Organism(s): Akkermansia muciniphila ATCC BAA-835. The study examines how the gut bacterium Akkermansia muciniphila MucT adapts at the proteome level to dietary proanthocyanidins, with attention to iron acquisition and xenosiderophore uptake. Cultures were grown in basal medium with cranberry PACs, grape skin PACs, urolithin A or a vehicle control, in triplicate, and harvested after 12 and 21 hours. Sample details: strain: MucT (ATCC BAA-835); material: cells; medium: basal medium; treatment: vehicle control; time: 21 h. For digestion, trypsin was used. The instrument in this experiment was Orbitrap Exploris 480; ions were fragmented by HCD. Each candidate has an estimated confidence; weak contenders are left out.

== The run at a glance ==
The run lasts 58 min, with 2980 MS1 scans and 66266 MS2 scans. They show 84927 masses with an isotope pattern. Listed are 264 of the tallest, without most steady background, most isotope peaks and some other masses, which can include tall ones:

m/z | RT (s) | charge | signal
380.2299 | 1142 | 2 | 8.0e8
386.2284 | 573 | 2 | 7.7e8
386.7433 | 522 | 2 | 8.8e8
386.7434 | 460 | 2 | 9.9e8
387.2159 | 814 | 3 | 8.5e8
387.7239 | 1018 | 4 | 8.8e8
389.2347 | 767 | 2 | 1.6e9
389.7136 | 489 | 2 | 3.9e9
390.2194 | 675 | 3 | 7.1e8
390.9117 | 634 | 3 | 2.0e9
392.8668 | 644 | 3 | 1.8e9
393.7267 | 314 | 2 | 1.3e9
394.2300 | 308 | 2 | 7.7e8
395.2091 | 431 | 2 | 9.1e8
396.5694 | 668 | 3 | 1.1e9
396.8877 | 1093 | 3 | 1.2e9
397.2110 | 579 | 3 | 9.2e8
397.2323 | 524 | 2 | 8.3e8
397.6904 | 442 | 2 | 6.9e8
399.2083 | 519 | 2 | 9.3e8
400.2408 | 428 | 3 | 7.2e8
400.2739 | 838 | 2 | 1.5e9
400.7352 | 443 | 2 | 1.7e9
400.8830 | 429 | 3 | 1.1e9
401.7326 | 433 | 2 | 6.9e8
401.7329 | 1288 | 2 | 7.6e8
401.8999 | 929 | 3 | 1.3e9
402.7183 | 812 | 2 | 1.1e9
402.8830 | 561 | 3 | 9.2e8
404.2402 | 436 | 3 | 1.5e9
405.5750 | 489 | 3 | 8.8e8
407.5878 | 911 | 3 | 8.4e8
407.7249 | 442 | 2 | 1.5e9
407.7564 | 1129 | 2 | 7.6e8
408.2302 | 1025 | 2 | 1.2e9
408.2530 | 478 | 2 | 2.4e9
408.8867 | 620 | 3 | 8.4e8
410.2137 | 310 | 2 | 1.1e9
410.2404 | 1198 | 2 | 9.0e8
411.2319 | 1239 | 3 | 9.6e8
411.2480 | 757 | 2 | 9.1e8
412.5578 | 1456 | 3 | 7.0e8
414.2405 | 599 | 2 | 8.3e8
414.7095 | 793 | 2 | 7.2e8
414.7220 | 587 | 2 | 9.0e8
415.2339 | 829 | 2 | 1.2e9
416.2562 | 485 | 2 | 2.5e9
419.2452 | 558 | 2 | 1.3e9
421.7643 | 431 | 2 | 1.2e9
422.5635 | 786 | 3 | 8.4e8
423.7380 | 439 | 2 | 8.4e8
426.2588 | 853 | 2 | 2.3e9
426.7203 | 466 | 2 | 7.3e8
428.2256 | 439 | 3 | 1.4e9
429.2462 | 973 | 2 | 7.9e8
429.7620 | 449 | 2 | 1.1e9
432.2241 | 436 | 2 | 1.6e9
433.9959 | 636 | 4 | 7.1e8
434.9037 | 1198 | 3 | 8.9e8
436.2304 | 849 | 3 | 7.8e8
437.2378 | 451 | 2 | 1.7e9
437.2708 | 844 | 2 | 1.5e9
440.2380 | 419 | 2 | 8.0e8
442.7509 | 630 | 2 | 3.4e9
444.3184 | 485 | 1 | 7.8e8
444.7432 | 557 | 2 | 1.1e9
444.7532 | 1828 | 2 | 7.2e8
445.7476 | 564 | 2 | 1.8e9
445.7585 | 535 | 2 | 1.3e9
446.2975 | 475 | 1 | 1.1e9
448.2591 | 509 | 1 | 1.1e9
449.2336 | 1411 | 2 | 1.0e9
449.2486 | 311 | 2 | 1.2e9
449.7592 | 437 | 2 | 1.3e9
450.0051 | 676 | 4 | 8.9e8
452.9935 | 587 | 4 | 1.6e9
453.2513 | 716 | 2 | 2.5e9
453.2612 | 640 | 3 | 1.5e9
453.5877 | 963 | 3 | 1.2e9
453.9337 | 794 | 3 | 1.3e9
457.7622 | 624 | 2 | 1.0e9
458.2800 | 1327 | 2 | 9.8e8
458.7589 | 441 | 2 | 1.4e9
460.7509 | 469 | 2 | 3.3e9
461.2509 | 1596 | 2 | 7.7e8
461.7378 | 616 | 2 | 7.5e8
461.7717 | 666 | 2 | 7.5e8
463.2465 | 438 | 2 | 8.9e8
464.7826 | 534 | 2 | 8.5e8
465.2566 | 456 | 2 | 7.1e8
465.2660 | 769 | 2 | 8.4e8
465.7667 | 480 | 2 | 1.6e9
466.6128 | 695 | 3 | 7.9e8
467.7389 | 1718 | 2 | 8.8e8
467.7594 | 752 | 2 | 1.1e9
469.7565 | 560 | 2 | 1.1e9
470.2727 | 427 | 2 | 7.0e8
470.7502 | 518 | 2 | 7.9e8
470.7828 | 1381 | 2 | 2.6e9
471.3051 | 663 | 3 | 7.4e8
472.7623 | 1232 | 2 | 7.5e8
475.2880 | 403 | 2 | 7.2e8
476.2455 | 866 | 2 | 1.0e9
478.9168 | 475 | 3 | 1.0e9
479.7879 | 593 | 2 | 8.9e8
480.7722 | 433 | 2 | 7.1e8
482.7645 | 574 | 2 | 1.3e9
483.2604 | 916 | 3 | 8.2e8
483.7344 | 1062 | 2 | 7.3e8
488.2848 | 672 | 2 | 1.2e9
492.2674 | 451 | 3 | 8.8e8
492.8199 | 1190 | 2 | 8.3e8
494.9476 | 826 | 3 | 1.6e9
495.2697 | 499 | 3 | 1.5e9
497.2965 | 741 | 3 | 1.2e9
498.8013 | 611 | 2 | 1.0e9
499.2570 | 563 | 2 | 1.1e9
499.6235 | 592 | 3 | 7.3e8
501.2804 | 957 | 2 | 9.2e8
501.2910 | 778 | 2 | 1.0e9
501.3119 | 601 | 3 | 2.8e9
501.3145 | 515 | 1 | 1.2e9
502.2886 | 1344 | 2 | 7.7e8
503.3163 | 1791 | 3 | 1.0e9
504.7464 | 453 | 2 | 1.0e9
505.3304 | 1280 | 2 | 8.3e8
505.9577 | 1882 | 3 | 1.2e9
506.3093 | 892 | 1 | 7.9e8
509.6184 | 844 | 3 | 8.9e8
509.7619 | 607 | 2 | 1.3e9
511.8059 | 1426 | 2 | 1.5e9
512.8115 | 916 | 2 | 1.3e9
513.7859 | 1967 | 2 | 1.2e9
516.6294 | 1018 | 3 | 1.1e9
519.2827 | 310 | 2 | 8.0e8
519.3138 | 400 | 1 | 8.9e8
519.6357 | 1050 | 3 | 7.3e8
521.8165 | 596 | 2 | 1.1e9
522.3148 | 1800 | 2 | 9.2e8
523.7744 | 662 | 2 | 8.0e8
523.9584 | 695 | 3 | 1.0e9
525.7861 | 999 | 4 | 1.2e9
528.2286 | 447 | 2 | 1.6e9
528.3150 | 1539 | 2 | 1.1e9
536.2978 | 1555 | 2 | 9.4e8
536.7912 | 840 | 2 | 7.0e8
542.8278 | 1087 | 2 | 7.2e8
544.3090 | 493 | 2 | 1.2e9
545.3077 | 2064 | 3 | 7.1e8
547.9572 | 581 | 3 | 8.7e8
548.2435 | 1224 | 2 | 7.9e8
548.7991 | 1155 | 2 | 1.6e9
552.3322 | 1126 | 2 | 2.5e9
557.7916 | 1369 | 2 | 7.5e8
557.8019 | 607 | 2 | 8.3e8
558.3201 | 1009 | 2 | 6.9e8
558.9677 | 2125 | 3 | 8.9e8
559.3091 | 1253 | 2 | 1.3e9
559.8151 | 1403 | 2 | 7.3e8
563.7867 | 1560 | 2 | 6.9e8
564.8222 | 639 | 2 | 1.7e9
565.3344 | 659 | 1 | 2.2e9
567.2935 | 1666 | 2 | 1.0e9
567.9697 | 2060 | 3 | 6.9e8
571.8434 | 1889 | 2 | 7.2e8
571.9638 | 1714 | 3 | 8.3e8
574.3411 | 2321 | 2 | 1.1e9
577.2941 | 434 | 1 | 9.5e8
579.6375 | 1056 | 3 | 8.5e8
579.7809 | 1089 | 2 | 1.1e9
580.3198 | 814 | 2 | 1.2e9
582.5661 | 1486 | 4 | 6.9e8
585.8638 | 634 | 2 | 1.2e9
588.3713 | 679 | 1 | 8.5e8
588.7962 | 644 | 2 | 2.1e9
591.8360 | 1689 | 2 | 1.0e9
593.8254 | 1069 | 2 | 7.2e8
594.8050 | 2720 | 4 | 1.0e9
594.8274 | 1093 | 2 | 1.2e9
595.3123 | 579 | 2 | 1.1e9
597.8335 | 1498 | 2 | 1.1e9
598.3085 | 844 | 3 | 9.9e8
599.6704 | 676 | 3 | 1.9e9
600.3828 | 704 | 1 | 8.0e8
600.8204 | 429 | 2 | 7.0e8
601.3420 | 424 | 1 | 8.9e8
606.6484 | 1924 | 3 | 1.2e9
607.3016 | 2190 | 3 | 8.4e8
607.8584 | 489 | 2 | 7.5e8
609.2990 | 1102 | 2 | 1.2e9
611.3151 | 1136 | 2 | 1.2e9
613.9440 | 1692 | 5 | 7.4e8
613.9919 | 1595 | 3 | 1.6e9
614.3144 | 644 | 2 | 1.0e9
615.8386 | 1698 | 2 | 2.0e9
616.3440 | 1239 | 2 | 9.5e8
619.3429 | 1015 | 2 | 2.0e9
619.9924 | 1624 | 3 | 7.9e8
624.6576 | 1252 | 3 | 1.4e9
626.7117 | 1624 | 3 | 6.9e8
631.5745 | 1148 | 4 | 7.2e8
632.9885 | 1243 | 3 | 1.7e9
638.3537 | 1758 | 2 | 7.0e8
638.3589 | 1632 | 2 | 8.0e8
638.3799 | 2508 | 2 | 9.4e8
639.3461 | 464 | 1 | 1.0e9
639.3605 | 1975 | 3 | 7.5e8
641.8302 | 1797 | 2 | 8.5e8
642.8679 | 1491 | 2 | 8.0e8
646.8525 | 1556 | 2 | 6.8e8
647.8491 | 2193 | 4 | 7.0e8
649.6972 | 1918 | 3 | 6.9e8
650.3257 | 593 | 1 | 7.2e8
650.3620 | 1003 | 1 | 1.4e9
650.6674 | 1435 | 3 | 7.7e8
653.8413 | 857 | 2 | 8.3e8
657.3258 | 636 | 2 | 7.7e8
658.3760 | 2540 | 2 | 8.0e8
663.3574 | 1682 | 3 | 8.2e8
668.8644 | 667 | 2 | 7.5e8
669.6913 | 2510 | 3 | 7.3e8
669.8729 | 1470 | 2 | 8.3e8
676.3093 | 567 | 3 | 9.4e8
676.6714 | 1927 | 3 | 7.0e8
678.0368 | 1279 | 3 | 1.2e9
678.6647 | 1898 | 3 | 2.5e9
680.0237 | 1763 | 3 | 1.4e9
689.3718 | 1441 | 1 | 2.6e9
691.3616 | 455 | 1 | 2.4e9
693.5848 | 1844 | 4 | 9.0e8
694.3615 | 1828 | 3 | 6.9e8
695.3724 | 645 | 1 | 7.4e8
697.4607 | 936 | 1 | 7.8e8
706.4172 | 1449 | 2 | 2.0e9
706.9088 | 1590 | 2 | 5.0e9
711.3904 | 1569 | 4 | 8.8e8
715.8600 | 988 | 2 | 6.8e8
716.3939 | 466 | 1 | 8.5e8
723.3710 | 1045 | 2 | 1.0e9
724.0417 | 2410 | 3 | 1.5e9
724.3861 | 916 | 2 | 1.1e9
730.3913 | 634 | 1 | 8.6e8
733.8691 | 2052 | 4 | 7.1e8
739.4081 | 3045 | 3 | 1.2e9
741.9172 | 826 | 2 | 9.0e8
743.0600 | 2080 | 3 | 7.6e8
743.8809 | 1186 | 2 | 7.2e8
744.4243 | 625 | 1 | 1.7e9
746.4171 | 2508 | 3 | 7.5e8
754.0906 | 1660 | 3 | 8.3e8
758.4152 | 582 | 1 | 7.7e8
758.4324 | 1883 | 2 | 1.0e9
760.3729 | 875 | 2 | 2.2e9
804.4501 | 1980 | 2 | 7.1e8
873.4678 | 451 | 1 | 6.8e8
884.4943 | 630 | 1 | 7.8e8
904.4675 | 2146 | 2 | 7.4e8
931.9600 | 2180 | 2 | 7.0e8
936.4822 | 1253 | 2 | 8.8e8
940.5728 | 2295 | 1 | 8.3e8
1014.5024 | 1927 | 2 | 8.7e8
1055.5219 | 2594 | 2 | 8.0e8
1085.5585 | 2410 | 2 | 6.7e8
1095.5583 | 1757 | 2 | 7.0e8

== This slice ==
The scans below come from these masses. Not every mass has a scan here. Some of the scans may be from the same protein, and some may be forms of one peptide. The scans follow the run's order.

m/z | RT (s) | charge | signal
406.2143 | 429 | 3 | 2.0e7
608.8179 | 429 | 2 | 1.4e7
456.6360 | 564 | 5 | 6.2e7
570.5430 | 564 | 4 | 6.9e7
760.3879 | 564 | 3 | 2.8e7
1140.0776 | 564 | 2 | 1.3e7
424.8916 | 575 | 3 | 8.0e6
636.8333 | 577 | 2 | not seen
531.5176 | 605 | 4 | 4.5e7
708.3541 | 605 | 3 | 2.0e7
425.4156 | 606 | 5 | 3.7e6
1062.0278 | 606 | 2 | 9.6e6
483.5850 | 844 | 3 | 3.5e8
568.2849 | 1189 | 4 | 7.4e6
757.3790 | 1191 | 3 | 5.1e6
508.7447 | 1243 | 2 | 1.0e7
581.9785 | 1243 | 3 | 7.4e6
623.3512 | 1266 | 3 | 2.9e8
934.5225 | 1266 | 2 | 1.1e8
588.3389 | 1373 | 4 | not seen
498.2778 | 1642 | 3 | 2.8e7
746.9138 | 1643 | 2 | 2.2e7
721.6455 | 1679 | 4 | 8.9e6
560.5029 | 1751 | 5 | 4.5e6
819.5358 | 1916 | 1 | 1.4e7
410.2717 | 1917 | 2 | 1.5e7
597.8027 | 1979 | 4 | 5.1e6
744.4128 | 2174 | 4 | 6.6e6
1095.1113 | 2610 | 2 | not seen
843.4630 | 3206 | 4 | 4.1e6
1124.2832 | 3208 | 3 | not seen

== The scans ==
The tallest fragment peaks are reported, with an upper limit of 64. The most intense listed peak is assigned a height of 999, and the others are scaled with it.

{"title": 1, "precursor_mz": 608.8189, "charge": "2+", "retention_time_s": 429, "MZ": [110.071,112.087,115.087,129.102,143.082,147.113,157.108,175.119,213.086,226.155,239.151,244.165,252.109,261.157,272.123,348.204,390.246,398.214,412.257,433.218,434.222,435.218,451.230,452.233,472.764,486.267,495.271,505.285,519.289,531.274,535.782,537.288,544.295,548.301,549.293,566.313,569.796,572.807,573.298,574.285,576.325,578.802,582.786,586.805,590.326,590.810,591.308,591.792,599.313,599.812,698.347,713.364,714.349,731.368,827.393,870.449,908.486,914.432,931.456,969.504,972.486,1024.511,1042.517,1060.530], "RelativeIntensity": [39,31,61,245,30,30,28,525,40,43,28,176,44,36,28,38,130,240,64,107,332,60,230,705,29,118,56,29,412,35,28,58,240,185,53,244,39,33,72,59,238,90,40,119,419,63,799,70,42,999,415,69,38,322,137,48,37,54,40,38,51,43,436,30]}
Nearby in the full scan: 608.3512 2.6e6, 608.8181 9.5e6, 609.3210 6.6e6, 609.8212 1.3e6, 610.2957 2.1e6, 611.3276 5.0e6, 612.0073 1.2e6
What each peak is:
  175.119 y1
  390.246 y3
  519.289 y4
  731.368 y6
  544.295 y9²⁺
  486.267 b4
  698.347 b6
  827.393 b7
  1042.517 b9
  157.108 y1-H2O
  713.364 y6-H2O
  714.349 y6-NH3
  870.449 y7-NH3
  969.504 y8-NH3
  535.782 y9-NH3²⁺
  213.086 b2-H2O
  1024.511 b9-H2O
  599.812 precursor-H2O²⁺
  112.087 immonium R-NH3
Best match: ETVRPDESKR (0.99)
Source protein: PpiC-type peptidyl-prolyl cis-trans isomerase (Amuc_0289, B2UMS5)

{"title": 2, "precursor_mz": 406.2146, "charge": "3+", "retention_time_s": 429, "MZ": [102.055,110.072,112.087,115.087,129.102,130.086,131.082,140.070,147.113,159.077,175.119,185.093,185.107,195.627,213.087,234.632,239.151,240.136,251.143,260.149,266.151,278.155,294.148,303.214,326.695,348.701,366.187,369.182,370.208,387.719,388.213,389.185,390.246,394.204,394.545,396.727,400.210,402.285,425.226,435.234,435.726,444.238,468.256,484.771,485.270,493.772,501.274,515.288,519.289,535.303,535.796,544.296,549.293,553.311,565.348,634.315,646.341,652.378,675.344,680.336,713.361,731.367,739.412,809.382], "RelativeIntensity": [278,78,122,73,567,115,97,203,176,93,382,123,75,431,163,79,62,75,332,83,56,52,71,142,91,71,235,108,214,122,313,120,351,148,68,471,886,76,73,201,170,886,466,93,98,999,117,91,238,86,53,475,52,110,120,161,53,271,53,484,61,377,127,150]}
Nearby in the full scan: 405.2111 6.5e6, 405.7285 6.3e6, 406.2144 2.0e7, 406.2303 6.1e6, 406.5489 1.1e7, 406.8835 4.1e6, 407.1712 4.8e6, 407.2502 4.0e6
The same neutral mass as scan 1, in a different charge state and at about the same time. Shared peaks include that scan's y1, y3, y4, y6 and y9²⁺.
What each peak is:
  175.119 y1
  303.214 y2
  390.246 y3
  195.627 y3²⁺
  519.289 y4
  260.149 y4²⁺
  634.315 y5
  731.367 y6
  366.187 y6²⁺
  444.238 y7²⁺
  493.772 y8²⁺
  544.296 y9²⁺
  501.274 y4-H2O
  251.143 y4-H2O²⁺
  713.361 y6-H2O
  435.234 y7-H2O²⁺
  435.726 y7-NH3²⁺
  484.771 y8-H2O²⁺
  213.087 b2-H2O
  468.256 b4-H2O
  234.632 b4-H2O²⁺
  680.336 b6-H2O
  809.382 b7-H2O
  102.055 a1
  400.210 precursor-H2O³⁺
  112.087 immonium R-NH3
  485.270 y8-H2O²⁺ M+1
Best match: ETVRPDESKR (0.99)
Source protein: PpiC-type peptidyl-prolyl cis-trans isomerase (Amuc_0289, B2UMS5)

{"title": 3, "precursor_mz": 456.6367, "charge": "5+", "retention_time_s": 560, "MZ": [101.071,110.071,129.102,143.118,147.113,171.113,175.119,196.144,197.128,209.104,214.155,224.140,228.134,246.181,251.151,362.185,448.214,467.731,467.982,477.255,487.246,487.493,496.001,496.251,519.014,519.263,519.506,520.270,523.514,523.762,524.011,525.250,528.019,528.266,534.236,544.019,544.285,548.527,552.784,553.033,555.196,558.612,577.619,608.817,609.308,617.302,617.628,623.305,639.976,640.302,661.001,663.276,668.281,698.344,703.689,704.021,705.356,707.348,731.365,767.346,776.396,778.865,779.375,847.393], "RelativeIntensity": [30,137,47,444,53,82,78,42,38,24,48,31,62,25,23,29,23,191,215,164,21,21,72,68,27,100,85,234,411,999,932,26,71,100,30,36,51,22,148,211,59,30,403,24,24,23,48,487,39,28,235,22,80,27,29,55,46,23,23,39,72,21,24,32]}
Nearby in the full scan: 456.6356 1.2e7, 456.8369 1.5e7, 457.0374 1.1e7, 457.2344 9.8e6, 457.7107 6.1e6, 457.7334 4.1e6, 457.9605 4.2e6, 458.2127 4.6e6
What each peak is:
  175.119 y1
  731.365 y6
  608.817 y10²⁺
  477.255 y12³⁺
  520.270 y13³⁺
  558.612 y14³⁺
  577.619 y15³⁺
  623.305 y16³⁺
  661.001 y17³⁺
  703.689 y18³⁺
  171.113 b2
  143.118 a2
  228.134 VQ internal
  251.151 LH internal
  101.071 immonium Q
  110.071 immonium H
  704.021 y18³⁺ M+1
Best match: AVQLHGDEGRETVRPDESKR (0.98)
Source protein: PpiC-type peptidyl-prolyl cis-trans isomerase (Amuc_0289, B2UMS5)
Likely also present: HADCQIVK/2 at m/z 457.23, with y1 147.113, b2 209.104, y2 246.181, b5 555.196, b6 668.281, y6 705.356, b7 767.346, y7 776.396

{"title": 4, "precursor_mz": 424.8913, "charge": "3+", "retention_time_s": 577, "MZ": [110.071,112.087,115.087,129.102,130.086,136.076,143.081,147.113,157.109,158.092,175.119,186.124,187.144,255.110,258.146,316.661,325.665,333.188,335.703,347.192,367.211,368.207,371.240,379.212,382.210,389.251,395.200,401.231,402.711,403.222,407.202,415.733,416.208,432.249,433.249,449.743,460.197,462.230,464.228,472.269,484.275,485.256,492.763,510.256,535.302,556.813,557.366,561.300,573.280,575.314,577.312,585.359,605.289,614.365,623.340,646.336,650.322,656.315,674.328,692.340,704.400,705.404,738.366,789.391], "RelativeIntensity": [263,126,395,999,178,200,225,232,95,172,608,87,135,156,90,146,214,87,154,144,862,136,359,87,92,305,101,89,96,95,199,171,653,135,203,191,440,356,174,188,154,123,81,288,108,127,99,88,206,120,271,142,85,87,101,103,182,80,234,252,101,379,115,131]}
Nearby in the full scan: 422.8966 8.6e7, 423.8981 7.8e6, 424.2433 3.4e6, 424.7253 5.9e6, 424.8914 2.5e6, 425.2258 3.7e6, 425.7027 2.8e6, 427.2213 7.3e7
What each peak is:
  147.113 y1
  347.192 y3
  510.256 y4
  623.340 y5
  738.366 y6
  407.202 b3
  535.302 b4
  650.322 b5
  325.665 b5²⁺
  382.210 b6²⁺
  129.102 y1-H2O
  130.086 y1-NH3
  258.146 y2-H2O
  316.661 b5-H2O²⁺
  379.212 a3
  112.087 immonium R-NH3
  136.076 immonium Y
Best match: RYSKDLYAEK (0.99)
Source protein: PpiC-type peptidyl-prolyl cis-trans isomerase (Amuc_0289, B2UMS5)
Likely also present: DRLMGTR/2 at m/z 424.72, with y1 175.119, y3 333.188, y4 464.228, b5 573.280, y5 577.312, b6 674.328

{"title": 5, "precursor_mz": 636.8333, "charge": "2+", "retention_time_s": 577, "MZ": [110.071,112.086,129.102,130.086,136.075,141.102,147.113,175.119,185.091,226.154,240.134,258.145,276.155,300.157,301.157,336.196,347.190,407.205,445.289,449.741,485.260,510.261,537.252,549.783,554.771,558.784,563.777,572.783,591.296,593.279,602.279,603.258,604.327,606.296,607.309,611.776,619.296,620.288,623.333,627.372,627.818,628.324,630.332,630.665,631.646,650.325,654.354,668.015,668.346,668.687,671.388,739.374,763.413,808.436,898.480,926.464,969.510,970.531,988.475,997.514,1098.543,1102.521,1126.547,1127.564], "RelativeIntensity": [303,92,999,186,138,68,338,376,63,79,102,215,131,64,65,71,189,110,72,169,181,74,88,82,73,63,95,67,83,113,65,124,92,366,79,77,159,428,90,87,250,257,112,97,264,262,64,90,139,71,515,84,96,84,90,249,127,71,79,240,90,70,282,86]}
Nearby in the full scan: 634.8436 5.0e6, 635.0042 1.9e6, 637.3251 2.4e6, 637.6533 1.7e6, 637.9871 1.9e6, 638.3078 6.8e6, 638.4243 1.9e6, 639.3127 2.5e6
Same neutral mass as scan 4, at another charge and at about the same time. The peaks in common include that scan's b3, b5, y1, y3, y4 and y5.
What each peak is:
  147.113 y1
  276.155 y2
  347.190 y3
  510.261 y4
  623.333 y5
  558.784 y9²⁺
  407.205 b3
  650.325 b5
  763.413 b6
  926.464 b7
  997.514 b8
  1126.547 b9
  563.777 b9²⁺
  129.102 y1-H2O
  130.086 y1-NH3
  258.145 y2-H2O
  1098.543 y9-H2O
  549.783 y9-H2O²⁺
  554.771 b9-H2O²⁺
  898.480 a7
  969.510 a8
  627.818 precursor-H2O²⁺
  628.324 precursor-NH3²⁺
  112.086 immonium R-NH3
  136.075 immonium Y
Best match: RYSKDLYAEK (0.99)
Source protein: PpiC-type peptidyl-prolyl cis-trans isomerase (Amuc_0289, B2UMS5)
Likely also present: AMREDWAKNHPEAAKR/3 at m/z 637.32, with y1 175.119, y4 445.289, b5 603.258, y6 671.388, y7 808.436

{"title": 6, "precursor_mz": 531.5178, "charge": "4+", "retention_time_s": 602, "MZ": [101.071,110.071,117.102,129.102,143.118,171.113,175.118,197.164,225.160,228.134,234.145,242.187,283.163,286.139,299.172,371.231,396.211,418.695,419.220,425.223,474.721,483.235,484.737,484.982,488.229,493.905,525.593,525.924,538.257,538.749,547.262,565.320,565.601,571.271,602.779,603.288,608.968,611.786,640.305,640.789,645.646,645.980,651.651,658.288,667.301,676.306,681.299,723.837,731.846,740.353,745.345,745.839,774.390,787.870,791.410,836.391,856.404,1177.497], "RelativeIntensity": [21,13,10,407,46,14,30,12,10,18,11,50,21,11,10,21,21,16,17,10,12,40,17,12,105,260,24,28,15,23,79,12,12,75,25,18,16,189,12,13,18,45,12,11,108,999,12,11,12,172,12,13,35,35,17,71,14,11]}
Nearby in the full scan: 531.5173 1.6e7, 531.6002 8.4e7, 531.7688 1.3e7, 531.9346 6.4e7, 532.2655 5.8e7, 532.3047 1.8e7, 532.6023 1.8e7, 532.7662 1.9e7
Compared with scan 3, this peptide measures about 156.11 Da lighter. Shared peaks include that scan's b2. Shifted by that mass, divided by the ion's charge: that scan's y12³⁺ to 425.223 (y11³⁺ here), y15³⁺ to 525.593 (y14³⁺ here), y16³⁺ to 571.271 (y15³⁺ here), y17³⁺ to 608.968 (y16³⁺ here), y18³⁺ to 651.651 (y17³⁺ here).
What each peak is:
  234.145 y2
  425.223 y11³⁺
  787.870 y14²⁺
  525.593 y14³⁺
  856.404 y15²⁺
  571.271 y15³⁺
  608.968 y16³⁺
  651.651 y17³⁺
  171.113 b2
  299.172 b3
  129.102 y1-H2O
  143.118 a2
  101.071 immonium Q
  110.071 immonium H
  525.924 y14³⁺ M+1
Best match: AVQLHGDEGRETVRPDESK (0.90)
Source protein: PpiC-type peptidyl-prolyl cis-trans isomerase (Amuc_0289, B2UMS5)

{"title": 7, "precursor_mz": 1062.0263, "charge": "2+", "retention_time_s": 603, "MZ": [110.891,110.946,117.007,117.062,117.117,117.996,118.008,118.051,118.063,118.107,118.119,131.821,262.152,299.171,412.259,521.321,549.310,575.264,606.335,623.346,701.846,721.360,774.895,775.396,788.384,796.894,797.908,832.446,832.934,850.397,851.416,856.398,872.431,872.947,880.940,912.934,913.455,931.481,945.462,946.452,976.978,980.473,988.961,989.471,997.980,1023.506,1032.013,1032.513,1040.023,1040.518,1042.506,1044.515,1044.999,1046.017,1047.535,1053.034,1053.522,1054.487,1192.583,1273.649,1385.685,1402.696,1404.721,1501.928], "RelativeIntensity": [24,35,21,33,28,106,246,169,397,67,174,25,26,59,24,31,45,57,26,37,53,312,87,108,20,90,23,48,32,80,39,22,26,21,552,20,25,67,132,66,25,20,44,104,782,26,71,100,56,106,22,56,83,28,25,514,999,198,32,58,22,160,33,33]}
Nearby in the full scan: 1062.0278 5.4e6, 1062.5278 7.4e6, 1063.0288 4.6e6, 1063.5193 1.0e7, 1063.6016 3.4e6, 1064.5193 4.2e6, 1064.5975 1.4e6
What each peak is:
  575.264 y5
  931.481 y8
  1273.649 y11
  1402.696 y12
  701.846 y12²⁺
  856.398 y15²⁺
  912.934 y16²⁺
  976.978 y17²⁺
  299.171 b3
  412.259 b4
  549.310 b5
  606.335 b6
  721.360 b7
  850.397 b8
  1192.583 b11
  774.895 b14²⁺
  880.940 b16²⁺
  945.462 b17²⁺
  988.961 b18²⁺
  1042.506 y9-H2O
  1385.685 y12-NH3
  872.431 b16-NH3²⁺
  980.473 b18-NH3²⁺
  521.321 a5
  1053.034 precursor-H2O²⁺
  1053.522 precursor-NH3²⁺
  775.396 b14²⁺ M+1
Best match: AVQLHGDEGRETVRPDESK (0.99)
Source protein: PpiC-type peptidyl-prolyl cis-trans isomerase (Amuc_0289, B2UMS5)

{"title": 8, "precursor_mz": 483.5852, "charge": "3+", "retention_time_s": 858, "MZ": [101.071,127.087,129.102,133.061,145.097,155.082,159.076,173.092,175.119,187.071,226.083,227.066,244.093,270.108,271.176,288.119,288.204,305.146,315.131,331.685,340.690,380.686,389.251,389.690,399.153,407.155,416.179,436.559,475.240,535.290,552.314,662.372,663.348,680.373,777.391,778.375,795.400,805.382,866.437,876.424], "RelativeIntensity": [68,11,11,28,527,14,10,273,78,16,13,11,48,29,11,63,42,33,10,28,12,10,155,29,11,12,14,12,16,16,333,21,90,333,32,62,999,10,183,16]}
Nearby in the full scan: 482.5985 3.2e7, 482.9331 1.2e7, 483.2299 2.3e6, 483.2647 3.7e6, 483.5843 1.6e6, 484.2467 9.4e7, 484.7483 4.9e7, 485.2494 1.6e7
What each peak is:
  175.119 y1
  288.204 y2
  389.251 y3
  552.314 y4
  680.373 y5
  340.690 y5²⁺
  244.093 b2
  271.176 y2-NH3
  535.290 y4-NH3
  663.348 y5-NH3
  331.685 y5-H2O²⁺
  226.083 b2-H2O
  227.066 b2-NH3
  101.071 immonium Q
Best match: NEQAAAALQYTIR (0.40); NEQAAAALYQTIR (0.35)
These differ by one swap of neighbours.

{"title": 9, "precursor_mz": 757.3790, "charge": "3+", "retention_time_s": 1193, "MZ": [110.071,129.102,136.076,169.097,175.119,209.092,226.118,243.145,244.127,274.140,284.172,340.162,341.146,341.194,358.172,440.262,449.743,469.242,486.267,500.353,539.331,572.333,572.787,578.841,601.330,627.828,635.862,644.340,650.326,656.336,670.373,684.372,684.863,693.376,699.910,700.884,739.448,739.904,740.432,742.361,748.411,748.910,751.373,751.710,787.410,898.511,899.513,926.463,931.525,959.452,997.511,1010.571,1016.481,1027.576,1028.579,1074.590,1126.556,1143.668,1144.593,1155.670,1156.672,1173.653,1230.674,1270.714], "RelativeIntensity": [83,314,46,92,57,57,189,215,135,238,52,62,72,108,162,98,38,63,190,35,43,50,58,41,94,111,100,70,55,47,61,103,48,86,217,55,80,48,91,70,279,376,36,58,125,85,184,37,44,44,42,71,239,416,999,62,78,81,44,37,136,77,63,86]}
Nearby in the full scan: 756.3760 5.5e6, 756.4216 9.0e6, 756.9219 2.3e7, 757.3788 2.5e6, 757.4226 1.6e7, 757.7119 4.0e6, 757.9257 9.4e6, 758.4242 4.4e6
Relative to scan 5, this peptide measures about 997.46 Da heavier. Recurring here: scan 5's b5, b8 and b9.
What each peak is:
  175.119 y1
  601.330 y5
  787.410 y6
  959.452 y8
  1016.481 y9
  572.787 y10²⁺
  650.326 b5
  997.511 b8
  1126.556 b9
  627.828 b10²⁺
  656.336 b11²⁺
  742.361 b13²⁺
  486.267 y4-H2O
  244.127 y4-NH3²⁺
  751.373 precursor-H2O³⁺
  751.710 precursor-NH3³⁺
  243.145 KGG internal
  136.076 immonium Y
Best match: RYSKDLYAEKGGDWPVTER (0.99)
Source protein: PpiC-type peptidyl-prolyl cis-trans isomerase (Amuc_0289, B2UMS5)
Likely also present: DKNKPFMLVVGHK/2 at m/z 756.92, with y2 284.172, y3 341.194, b3 358.172, y4 440.262, y5 539.331, y9 1027.576, y10 1155.670

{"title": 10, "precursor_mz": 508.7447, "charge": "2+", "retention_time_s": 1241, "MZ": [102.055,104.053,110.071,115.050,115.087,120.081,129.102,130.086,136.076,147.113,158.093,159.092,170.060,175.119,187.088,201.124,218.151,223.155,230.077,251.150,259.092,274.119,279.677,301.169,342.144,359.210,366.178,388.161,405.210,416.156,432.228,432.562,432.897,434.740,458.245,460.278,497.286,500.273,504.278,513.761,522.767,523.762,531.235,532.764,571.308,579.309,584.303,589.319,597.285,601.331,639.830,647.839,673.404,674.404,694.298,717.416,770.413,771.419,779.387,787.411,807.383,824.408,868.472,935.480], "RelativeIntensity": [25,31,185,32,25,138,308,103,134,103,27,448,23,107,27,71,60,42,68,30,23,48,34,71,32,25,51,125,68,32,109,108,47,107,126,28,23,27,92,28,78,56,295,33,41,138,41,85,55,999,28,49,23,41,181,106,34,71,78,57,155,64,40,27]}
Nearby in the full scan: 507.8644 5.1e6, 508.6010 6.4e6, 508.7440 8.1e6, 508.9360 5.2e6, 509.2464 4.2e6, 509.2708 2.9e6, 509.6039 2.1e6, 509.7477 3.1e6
Against scan 9, this peptide measures about 1253.64 Da lighter. The peaks in common include scan 9's y1, y5 and y6.
What each peak is:
  175.119 y1
  405.210 y3
  504.278 y4
  601.331 y5
  301.169 y5²⁺
  787.411 y6
  115.050 b2
  230.077 b3
  416.156 b4
  158.093 y1-NH3
  584.303 y5-NH3
  388.161 a4
  102.055 immonium E
  159.092 immonium W
Best match: GGDWPVTER (0.99)
Source protein: PpiC-type peptidyl-prolyl cis-trans isomerase (Amuc_0289, B2UMS5)
Likely also present: RQMDYLKEELAK/3 at m/z 508.60, with y1 147.113, y2 218.151, y4 460.278, b4 531.235, y5 589.319, b5 694.298, y6 717.416, b6 807.383, b7 935.480

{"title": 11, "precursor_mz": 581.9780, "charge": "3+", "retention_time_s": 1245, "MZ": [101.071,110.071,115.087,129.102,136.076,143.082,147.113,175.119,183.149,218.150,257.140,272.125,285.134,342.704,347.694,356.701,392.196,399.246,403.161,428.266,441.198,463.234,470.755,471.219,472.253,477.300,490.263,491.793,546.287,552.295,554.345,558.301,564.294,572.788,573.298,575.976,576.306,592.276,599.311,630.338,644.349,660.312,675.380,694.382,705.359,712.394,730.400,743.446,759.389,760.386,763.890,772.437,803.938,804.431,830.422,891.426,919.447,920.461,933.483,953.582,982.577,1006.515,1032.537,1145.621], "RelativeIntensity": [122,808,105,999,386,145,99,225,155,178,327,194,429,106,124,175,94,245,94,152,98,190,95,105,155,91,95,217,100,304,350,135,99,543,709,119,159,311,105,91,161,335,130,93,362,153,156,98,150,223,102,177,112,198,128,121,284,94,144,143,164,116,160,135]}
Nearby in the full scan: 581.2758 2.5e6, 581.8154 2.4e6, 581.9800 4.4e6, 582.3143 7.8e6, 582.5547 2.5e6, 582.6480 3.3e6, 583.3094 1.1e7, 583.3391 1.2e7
What each peak is:
  218.150 y2
  490.263 y5
  675.380 y7
  804.431 y8
  919.447 y9
  1032.537 y10
  1145.621 y11
  730.400 y13²⁺
  803.938 y14²⁺
  285.134 b2
  471.219 b3
  599.311 b4
  712.394 b5
  356.701 b5²⁺
  470.755 b7²⁺
  763.890 b13²⁺
  472.253 y5-H2O
  694.382 b5-H2O
  347.694 b5-H2O²⁺
  257.140 a2
  575.976 precursor-H2O³⁺
  576.306 precursor-NH3³⁺
  428.266 WKL internal
  110.071 immonium H
Best match: HFWKLIDEGKNASKA (0.99)
Source protein: Type II toxin-antitoxin system RelE/ParE family toxin (Amuc_0462, B2UNI8)

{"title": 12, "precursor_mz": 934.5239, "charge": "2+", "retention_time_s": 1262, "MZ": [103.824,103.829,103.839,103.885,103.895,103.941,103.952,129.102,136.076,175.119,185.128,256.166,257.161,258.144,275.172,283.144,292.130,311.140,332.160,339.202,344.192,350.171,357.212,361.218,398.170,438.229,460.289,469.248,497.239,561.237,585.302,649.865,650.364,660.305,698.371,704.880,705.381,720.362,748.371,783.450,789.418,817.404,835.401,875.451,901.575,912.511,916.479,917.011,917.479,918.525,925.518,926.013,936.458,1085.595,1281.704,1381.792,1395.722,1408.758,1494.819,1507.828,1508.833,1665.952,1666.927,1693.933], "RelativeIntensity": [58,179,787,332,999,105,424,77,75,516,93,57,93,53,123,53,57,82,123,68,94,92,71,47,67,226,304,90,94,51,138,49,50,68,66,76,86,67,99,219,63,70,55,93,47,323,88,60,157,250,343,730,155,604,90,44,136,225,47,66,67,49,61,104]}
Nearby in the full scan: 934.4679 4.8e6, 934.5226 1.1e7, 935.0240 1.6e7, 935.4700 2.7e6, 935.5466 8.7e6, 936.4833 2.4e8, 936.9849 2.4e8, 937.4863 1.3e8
What each peak is:
  175.119 y1
  361.218 y3
  460.289 y4
  875.451 y8
  1085.595 y10
  649.865 y12²⁺
  185.128 b2
  256.166 b3
  357.212 b4
  783.450 b8
  1408.758 b14
  704.880 b14²⁺
  1507.828 b15
  1693.933 b17
  257.161 y2-NH3
  344.192 y3-NH3
  1281.704 y12-NH3
  1395.722 y13-NH3
  698.371 y13-NH3²⁺
  1494.819 y14-NH3
  339.202 b4-H2O
  789.418 b16-NH3²⁺
  925.518 precursor-H2O²⁺
  926.013 precursor-NH3²⁺
  650.364 y12²⁺ M+1
  705.381 b14²⁺ M+1
  1508.833 b15 M+1
Best match: IAATVNGRPITANEVSVR (0.99)
Source protein: PpiC-type peptidyl-prolyl cis-trans isomerase (Amuc_0289, B2UMS5)

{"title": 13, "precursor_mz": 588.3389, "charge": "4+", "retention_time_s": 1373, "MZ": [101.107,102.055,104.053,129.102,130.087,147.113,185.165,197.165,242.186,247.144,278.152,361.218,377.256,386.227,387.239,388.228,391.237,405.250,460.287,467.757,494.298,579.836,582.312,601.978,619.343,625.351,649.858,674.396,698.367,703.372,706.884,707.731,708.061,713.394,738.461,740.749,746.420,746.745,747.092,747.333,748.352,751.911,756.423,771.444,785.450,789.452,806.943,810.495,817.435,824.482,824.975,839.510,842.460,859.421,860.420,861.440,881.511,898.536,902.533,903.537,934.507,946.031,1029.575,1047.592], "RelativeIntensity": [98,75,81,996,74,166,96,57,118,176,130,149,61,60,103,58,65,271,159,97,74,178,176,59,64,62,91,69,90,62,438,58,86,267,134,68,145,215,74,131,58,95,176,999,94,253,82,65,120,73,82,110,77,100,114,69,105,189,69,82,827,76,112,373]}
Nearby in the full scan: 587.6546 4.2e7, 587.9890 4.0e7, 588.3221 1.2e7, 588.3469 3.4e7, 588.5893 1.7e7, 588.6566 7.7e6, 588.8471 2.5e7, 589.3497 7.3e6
Against scan 12, the neutral mass is about 482.29 Da heavier. Recurring here: scan 12's y3, y4 and y12²⁺. Shifted by that mass, divided by the ion's charge: scan 12's b3 to 738.461 (b7 here), b4 to 839.510 (b8 here), b14²⁺ to 946.031 (b18²⁺ here).
What each peak is:
  361.218 y3
  460.287 y4
  703.372 y6
  649.858 y12²⁺
  706.884 y13²⁺
  756.423 y14²⁺
  806.943 y15²⁺
  842.460 y16²⁺
  934.507 y18²⁺
  713.394 y20³⁺
  746.420 y21³⁺
  738.461 b7
  839.510 b8
  824.482 b16²⁺
  881.511 b17²⁺
  946.031 b18²⁺
  698.367 y13-NH3²⁺
  185.165 a2
  102.055 immonium E
Best match: IVNRIAATVNGRPITANEVSVR (0.99)
Source protein: PpiC-type peptidyl-prolyl cis-trans isomerase (Amuc_0289, B2UMS5)
Likely also present: KLYPSPVLMK/2 at m/z 588.35, with y1 147.113, b2 242.186, y2 278.152, y3 391.237, b3 405.250, y7 771.444, b7 785.450, b8 898.536, b9 1029.575, y9 1047.592

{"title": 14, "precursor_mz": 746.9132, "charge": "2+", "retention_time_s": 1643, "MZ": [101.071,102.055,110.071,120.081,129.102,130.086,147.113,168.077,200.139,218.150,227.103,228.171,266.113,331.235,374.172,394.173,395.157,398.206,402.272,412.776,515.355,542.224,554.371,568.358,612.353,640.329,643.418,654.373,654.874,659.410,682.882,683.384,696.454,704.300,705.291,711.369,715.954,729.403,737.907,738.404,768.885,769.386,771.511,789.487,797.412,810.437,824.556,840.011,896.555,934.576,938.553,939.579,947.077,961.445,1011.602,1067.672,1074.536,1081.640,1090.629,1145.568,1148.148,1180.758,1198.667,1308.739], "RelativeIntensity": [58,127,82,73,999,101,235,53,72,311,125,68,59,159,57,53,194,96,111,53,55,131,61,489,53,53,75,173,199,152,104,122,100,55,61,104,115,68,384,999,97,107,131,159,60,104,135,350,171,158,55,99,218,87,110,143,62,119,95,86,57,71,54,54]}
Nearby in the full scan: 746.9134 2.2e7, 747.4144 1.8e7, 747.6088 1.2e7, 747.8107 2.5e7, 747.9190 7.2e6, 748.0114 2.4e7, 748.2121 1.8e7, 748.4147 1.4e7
What each peak is:
  147.113 y1
  218.150 y2
  331.235 y3
  402.272 y4
  515.355 y5
  643.418 y6
  771.511 y7
  934.576 y8
  1081.640 y9
  654.373 y11²⁺
  682.882 y12²⁺
  129.102 y1-H2O
  130.086 y1-NH3
  200.139 y2-H2O
  168.077 b2-H2O
  266.113 b3-NH3
  394.173 b4-H2O
  395.157 b4-NH3
  542.224 b5-NH3
  704.300 b6-H2O
  705.291 b6-NH3
  961.445 b8-NH3
  1074.536 b9-NH3
  1145.568 b10-NH3
  101.071 a1
  737.907 precursor-H2O²⁺
  738.404 precursor-NH3²⁺
  227.103 PE internal
  374.172 PEF internal
  102.055 immonium E
  120.081 immonium F
  654.874 y11²⁺ M+1
  683.384 y12²⁺ M+1
Best match: QGPEFYKQLALAK (0.99)
Source protein: PpiC-type peptidyl-prolyl cis-trans isomerase (Amuc_0289, B2UMS5)
Likely also present: GDVKPGDKIEAVETDGTETLTFLHIKDKKPARPK/5 at m/z 747.61, with y5 568.358, y6 696.454, b8 797.412, y8 939.579, y9 1067.672, y10 1180.758

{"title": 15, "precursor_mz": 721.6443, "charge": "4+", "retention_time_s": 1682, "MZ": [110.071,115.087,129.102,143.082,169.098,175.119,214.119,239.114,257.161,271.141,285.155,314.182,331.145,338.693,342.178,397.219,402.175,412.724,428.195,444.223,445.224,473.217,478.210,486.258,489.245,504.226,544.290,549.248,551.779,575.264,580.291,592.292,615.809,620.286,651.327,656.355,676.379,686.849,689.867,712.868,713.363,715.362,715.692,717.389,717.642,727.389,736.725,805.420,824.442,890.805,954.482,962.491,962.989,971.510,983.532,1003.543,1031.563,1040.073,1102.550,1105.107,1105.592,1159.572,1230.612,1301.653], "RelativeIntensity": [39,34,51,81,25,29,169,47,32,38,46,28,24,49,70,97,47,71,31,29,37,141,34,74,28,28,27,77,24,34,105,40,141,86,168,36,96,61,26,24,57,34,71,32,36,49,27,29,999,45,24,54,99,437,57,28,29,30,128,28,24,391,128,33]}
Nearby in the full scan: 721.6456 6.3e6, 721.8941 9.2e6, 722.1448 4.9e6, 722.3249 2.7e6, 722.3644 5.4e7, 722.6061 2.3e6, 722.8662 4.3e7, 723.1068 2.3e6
What each peak is: nothing assigned
Best match: not identified
Some peaks fit a peptide that may have been co-isolated: AAAAGMFPGGYFKR/2 at m/z 722.36, with b2 143.082, y1 175.119, b3 214.119, b4 285.155, b5 342.178, b6 473.217, b7 620.286, y6 727.389, y7 824.442, y8 971.510, y9 1102.550, y10 1159.572, y11 1230.612, y12 1301.653

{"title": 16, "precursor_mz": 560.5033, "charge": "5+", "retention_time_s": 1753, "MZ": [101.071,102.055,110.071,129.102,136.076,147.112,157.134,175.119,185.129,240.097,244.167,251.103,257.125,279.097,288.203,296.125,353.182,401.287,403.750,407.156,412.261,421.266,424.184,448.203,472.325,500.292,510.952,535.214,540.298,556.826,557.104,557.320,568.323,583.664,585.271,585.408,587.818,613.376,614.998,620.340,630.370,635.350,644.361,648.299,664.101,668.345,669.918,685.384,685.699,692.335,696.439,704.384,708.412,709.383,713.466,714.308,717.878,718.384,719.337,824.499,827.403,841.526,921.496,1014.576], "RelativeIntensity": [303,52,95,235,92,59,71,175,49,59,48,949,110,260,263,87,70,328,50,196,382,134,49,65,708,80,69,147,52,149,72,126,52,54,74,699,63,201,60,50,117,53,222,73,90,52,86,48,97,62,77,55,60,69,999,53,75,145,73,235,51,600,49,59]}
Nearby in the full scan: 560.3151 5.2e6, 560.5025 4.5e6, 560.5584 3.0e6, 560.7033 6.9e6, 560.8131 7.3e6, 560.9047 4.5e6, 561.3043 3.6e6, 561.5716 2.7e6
What each peak is:
  147.112 y1
  448.203 y4
  585.271 y5
  714.308 y6
  827.403 y7
  692.335 y12²⁺
  587.818 b10²⁺
  644.361 b11²⁺
  708.412 b12²⁺
  510.952 b13³⁺
  620.340 b16³⁺
  129.102 y1-H2O
  635.350 b11-H2O²⁺
  921.496 b16-NH3²⁺
  557.104 precursor-NH3⁵⁺
  101.071 immonium Q
  102.055 immonium E
  110.071 immonium H
  136.076 immonium Y
Best match: ATREIYRNLGLKDSLQLLEHGEDK (0.90)
Source protein: Methylenetetrahydrofolate reductase (metF, A0A2N8HB03)

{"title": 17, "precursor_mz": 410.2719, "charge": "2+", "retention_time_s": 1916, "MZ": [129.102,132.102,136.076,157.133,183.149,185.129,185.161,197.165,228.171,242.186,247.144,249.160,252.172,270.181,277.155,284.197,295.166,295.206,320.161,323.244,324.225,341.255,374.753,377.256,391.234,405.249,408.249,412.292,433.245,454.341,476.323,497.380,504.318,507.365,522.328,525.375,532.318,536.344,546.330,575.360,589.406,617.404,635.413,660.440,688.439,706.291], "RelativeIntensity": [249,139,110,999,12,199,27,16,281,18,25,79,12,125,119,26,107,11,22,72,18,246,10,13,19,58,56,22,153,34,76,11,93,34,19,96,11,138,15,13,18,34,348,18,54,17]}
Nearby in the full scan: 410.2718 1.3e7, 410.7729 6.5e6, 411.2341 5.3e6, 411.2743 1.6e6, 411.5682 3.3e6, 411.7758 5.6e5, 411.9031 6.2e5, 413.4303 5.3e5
What each peak is:
  132.102 y1
  295.166 y2
  408.249 y3
  536.344 y4
  635.413 y5
  374.753 y6²⁺
  185.129 b2
  284.197 b3
  412.292 b4
  525.375 b5
  688.439 b6
  277.155 y2-H2O
  507.365 b5-H2O
  157.133 a2
  497.380 a5
  660.440 a6
  228.171 VK internal
  242.186 KI internal
  341.255 IVK internal
  405.249 KIY internal
  454.341 IVKI internal
  504.318 VKIY internal
  136.076 immonium Y
Best match: AIVKIYI (0.99)
Source protein: PpiC-type peptidyl-prolyl cis-trans isomerase (Amuc_0289, B2UMS5)

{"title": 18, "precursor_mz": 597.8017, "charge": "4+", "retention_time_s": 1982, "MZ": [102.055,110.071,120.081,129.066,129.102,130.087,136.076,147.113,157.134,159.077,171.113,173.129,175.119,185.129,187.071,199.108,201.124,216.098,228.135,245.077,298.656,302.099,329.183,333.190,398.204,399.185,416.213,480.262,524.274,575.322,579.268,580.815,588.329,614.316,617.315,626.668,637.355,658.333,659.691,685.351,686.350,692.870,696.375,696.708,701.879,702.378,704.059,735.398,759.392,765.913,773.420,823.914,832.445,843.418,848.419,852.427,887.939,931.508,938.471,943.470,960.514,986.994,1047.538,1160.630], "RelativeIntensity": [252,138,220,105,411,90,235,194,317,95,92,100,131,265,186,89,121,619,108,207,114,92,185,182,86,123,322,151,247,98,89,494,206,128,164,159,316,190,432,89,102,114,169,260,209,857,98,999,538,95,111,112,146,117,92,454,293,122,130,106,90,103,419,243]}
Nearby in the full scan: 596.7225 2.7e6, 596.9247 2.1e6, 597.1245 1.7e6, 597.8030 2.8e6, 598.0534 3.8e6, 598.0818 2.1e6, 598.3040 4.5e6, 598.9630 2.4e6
What each peak is:
  147.113 y1
  333.190 y2
  480.262 y3
  617.315 y4
  832.445 y6
  960.514 y7
  1047.538 y8
  524.274 y8²⁺
  1160.630 y9
  580.815 y9²⁺
  637.355 y10²⁺
  701.879 y11²⁺
  759.392 y12²⁺
  823.914 y13²⁺
  852.427 y14²⁺
  887.939 y15²⁺
  938.471 y16²⁺
  986.994 y17²⁺
  658.333 y17³⁺
  216.098 b2
  329.183 b3
  416.213 b4
  614.316 b6
  685.351 b7
  129.102 y1-H2O
  130.087 y1-NH3
  943.470 y7-NH3
  692.870 y11-H2O²⁺
  843.418 y14-H2O²⁺
  398.204 b4-H2O
  399.185 b4-NH3
  129.066 AG internal
  159.077 GE-CO internal
  171.113 PT-CO internal
  173.129 IS-CO internal
  187.071 GE internal
  199.108 PT internal
  201.124 IS internal
  228.135 NI internal
  245.077 ED internal
  302.099 GED internal
  102.055 immonium E
  110.071 immonium H
  120.081 immonium F
Best match: TNISPTAGEDEILSQSKHFWK (0.99)
Source protein: Type II toxin-antitoxin system RelE/ParE family toxin (Amuc_0462, B2UNI8)

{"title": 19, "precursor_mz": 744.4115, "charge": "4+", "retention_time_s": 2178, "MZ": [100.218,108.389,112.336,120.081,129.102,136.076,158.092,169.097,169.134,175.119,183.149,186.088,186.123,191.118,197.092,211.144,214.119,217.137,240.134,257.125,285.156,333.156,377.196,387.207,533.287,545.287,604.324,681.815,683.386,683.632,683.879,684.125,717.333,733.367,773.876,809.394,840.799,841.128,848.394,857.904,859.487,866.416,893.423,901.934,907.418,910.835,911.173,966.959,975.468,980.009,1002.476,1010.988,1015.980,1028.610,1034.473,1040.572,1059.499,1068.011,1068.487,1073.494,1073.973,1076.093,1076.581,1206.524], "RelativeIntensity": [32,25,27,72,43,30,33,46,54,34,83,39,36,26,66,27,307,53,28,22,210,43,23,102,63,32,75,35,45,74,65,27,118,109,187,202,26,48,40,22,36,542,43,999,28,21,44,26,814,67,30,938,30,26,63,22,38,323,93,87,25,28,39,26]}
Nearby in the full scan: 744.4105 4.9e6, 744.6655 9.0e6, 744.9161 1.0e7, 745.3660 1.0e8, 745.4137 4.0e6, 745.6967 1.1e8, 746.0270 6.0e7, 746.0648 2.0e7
What each peak is:
  859.487 y15²⁺
  1040.572 y18²⁺
  1076.093 y19²⁺
  840.799 y23³⁺
  910.835 y25³⁺
  683.386 y25⁴⁺
  129.102 y1-H2O
  217.137 a2
  120.081 immonium F
  136.076 immonium Y
  683.632 y25⁴⁺ M+1
  683.879 y25⁴⁺ M+2
  684.125 y25⁴⁺ M+3
  841.128 y23³⁺ M+1
  911.173 y25³⁺ M+1
Best match: LMPIGAQLAAQYPKQGPEFYKQLALAK (0.60)
Source protein: PpiC-type peptidyl-prolyl cis-trans isomerase (Amuc_0289, B2UMS5), if the peptide is right
Likely also present: VNAFANALARGDWDEAGVAMR/3 at m/z 745.37, with y1 175.119, b2 214.119, b3 285.156, y3 377.196, y5 533.287, y6 604.324, y7 733.367, y8 848.394, y9 1034.473, y11 1206.524

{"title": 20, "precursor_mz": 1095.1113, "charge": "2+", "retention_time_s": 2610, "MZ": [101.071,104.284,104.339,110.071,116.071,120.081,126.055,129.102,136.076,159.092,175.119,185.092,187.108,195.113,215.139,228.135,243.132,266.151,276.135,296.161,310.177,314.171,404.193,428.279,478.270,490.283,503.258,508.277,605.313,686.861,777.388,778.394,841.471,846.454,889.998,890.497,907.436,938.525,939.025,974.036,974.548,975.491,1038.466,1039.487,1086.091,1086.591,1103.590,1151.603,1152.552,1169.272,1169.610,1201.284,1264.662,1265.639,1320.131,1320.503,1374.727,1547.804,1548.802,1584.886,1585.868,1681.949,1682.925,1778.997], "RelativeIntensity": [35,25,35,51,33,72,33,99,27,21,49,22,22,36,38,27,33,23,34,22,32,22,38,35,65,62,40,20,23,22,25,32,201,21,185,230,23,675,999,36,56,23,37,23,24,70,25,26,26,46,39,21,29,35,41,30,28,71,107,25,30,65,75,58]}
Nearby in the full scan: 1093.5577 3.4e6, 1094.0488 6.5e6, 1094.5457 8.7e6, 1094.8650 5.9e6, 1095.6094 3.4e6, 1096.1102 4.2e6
What each peak is:
  175.119 y1
  490.283 y4
  605.313 y5
  846.454 y7
  975.491 y8
  1103.590 y9
  1374.727 y12
  1681.949 y15
  841.471 y15²⁺
  1778.997 y16
  889.998 y16²⁺
  938.525 y17²⁺
  974.036 y18²⁺
  243.132 b2
  314.171 b3
  508.277 b5
  1584.886 b15
  296.161 b3-H2O
  1682.925 b16-NH3
  215.139 a2
  1086.091 precursor-H2O²⁺
  1086.591 precursor-NH3²⁺
  266.151 APP internal
  101.071 immonium Q
  890.497 y16²⁺ M+1
  939.025 y17²⁺ M+1
Best match: ELAPPPPLSAIKEQIDIMAR (0.99)
Source protein: PpiC-type peptidyl-prolyl cis-trans isomerase (Amuc_0289, B2UMS5)

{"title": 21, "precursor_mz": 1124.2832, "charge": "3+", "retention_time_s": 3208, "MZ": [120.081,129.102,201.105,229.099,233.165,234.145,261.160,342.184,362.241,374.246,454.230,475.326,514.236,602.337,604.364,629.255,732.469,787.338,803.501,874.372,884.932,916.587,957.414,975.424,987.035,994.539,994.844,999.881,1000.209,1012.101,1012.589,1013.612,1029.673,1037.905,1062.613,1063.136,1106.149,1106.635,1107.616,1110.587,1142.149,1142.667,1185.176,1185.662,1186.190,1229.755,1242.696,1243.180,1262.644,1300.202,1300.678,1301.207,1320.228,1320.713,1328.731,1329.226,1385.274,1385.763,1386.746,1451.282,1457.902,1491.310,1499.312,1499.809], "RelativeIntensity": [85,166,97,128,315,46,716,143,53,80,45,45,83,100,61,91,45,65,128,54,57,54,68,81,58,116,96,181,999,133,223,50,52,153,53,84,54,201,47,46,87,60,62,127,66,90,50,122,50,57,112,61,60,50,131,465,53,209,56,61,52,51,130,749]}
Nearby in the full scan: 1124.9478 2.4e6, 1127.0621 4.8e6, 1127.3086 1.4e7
What each peak is:
  234.145 y2
  362.241 y3
  475.326 y4
  604.364 y5
  732.469 y6
  803.501 y7
  916.587 y8
  1029.673 y9
  1229.755 y11
  1012.101 y18²⁺
  1062.613 y19²⁺
  1106.149 y20²⁺
  1185.176 y22²⁺
  1242.696 y23²⁺
  1300.202 y24²⁺
  1328.731 y25²⁺
  1385.274 y26²⁺
  1499.312 y28²⁺
  261.160 b2
  374.246 b3
  602.337 b5
  129.102 y1-H2O
  233.165 a2
  342.184 IPM internal
  454.230 PEVQ internal
  514.236 PMLGD internal
  120.081 immonium F
Best match: IFIPMLGDDSASTPEVQLNLAELIAKEIKSK (0.99)
Source protein: PpiC-type peptidyl-prolyl cis-trans isomerase (Amuc_0289, B2UMS5)

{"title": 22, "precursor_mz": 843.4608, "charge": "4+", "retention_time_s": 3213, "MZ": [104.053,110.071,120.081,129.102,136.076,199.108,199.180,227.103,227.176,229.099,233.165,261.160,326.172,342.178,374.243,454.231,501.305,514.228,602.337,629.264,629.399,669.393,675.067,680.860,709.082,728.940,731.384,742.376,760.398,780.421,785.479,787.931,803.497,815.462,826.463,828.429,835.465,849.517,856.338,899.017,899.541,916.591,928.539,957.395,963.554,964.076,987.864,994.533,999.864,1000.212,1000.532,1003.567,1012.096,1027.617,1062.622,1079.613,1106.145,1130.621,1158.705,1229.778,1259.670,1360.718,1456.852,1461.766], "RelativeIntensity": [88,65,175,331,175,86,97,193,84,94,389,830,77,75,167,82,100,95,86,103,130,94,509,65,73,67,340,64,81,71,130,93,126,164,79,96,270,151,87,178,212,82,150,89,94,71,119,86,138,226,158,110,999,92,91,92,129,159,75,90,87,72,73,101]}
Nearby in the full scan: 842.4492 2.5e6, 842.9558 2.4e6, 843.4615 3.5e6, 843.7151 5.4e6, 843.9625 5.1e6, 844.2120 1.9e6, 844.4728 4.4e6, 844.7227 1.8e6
The same neutral mass as scan 21, at another charge and at about the same time. Shared peaks include scan 21's b2, b3, b5, y7, y8, y18²⁺, y19²⁺ and y20²⁺.
What each peak is:
  803.497 y7
  916.591 y8
  1158.705 y10
  1456.852 y13
  728.940 y13²⁺
  785.479 y14²⁺
  849.517 y15²⁺
  963.554 y17²⁺
  1012.096 y18²⁺
  675.067 y18³⁺
  1062.622 y19²⁺
  1106.145 y20²⁺
  999.864 y28³⁺
  261.160 b2
  374.243 b3
  602.337 b5
  129.102 y1-H2O
  899.541 y8-NH3
  1003.567 y18-NH3²⁺
  233.165 a2
  199.108 TP internal
  199.180 LI-CO internal
  227.103 PE internal
  227.176 LI internal
  229.099 PM internal
  326.172 PEV internal
  454.231 PEVQ internal
  629.264 PMLGDD internal
  104.053 immonium M
  120.081 immonium F
Best match: IFIPMLGDDSASTPEVQLNLAELIAKEIKSK (0.90)
Source protein: PpiC-type peptidyl-prolyl cis-trans isomerase (Amuc_0289, B2UMS5)

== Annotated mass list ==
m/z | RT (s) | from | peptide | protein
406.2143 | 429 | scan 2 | ETVRPDESKR | PpiC-type peptidyl-prolyl cis-trans isomerase (B2UMS5)
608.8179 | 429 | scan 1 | ETVRPDESKR | PpiC-type peptidyl-prolyl cis-trans isomerase (B2UMS5)
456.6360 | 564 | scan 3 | AVQLHGDEGRETVRPDESKR | PpiC-type peptidyl-prolyl cis-trans isomerase (B2UMS5)
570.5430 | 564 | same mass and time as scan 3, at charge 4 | AVQLHGDEGRETVRPDESKR | PpiC-type peptidyl-prolyl cis-trans isomerase (B2UMS5)
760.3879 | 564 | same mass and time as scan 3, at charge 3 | AVQLHGDEGRETVRPDESKR | PpiC-type peptidyl-prolyl cis-trans isomerase (B2UMS5)
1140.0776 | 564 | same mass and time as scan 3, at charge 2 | AVQLHGDEGRETVRPDESKR | PpiC-type peptidyl-prolyl cis-trans isomerase (B2UMS5)
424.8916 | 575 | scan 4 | RYSKDLYAEK | PpiC-type peptidyl-prolyl cis-trans isomerase (B2UMS5)
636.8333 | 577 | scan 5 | RYSKDLYAEK | PpiC-type peptidyl-prolyl cis-trans isomerase (B2UMS5)
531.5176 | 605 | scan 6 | AVQLHGDEGRETVRPDESK | PpiC-type peptidyl-prolyl cis-trans isomerase (B2UMS5)
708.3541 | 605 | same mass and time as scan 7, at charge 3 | AVQLHGDEGRETVRPDESK | PpiC-type peptidyl-prolyl cis-trans isomerase (B2UMS5)
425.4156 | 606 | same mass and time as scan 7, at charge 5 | AVQLHGDEGRETVRPDESK | PpiC-type peptidyl-prolyl cis-trans isomerase (B2UMS5)
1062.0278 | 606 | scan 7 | AVQLHGDEGRETVRPDESK | PpiC-type peptidyl-prolyl cis-trans isomerase (B2UMS5)
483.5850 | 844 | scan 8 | NEQAAAALQYTIR (only a guess) | -
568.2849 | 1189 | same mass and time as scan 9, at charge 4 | RYSKDLYAEKGGDWPVTER | PpiC-type peptidyl-prolyl cis-trans isomerase (B2UMS5)
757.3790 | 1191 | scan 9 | RYSKDLYAEKGGDWPVTER | PpiC-type peptidyl-prolyl cis-trans isomerase (B2UMS5)
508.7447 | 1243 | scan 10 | GGDWPVTER | PpiC-type peptidyl-prolyl cis-trans isomerase (B2UMS5)
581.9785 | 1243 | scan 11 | HFWKLIDEGKNASKA | Type II toxin-antitoxin system RelE/ParE family toxin (B2UNI8)
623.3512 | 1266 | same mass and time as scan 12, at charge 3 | IAATVNGRPITANEVSVR | PpiC-type peptidyl-prolyl cis-trans isomerase (B2UMS5)
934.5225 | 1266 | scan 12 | IAATVNGRPITANEVSVR | PpiC-type peptidyl-prolyl cis-trans isomerase (B2UMS5)
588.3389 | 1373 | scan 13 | IVNRIAATVNGRPITANEVSVR | PpiC-type peptidyl-prolyl cis-trans isomerase (B2UMS5)
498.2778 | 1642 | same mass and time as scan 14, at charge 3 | QGPEFYKQLALAK | PpiC-type peptidyl-prolyl cis-trans isomerase (B2UMS5)
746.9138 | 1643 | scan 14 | QGPEFYKQLALAK | PpiC-type peptidyl-prolyl cis-trans isomerase (B2UMS5)
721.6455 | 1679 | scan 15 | unassigned | -
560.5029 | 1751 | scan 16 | ATREIYRNLGLKDSLQLLEHGEDK | metF
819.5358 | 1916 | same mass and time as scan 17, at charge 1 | AIVKIYI | PpiC-type peptidyl-prolyl cis-trans isomerase (B2UMS5)
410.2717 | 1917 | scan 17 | AIVKIYI | PpiC-type peptidyl-prolyl cis-trans isomerase (B2UMS5)
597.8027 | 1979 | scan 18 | TNISPTAGEDEILSQSKHFWK | Type II toxin-antitoxin system RelE/ParE family toxin (B2UNI8)
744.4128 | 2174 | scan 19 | LMPIGAQLAAQYPKQGPEFYKQLALAK (uncertain) | PpiC-type peptidyl-prolyl cis-trans isomerase (B2UMS5), if the peptide is right
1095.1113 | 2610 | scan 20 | ELAPPPPLSAIKEQIDIMAR | PpiC-type peptidyl-prolyl cis-trans isomerase (B2UMS5)
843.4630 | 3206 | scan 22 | IFIPMLGDDSASTPEVQLNLAELIAKEIKSK | PpiC-type peptidyl-prolyl cis-trans isomerase (B2UMS5)
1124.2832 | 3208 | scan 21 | IFIPMLGDDSASTPEVQLNLAELIAKEIKSK | PpiC-type peptidyl-prolyl cis-trans isomerase (B2UMS5)

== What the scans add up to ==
- Scans 1, 2, 3, 4, 5, 6, 7, 9, 10, 12, 13, 14, 17, 20, 21 and 22: 12 peptides of PpiC-type peptidyl-prolyl cis-trans isomerase (Amuc_0289, B2UMS5). These scans cover residues 46-65, 81-102, 117-129, 244-274, 284-302, 340-359 and 378-384 of its 384 residues. Scan 19 may belong here too.
- Scans 11 and 18: 2 peptides of Type II toxin-antitoxin system RelE/ParE family toxin (Amuc_0462, B2UNI8). These scans cover residues 91-122 of its 122 residues.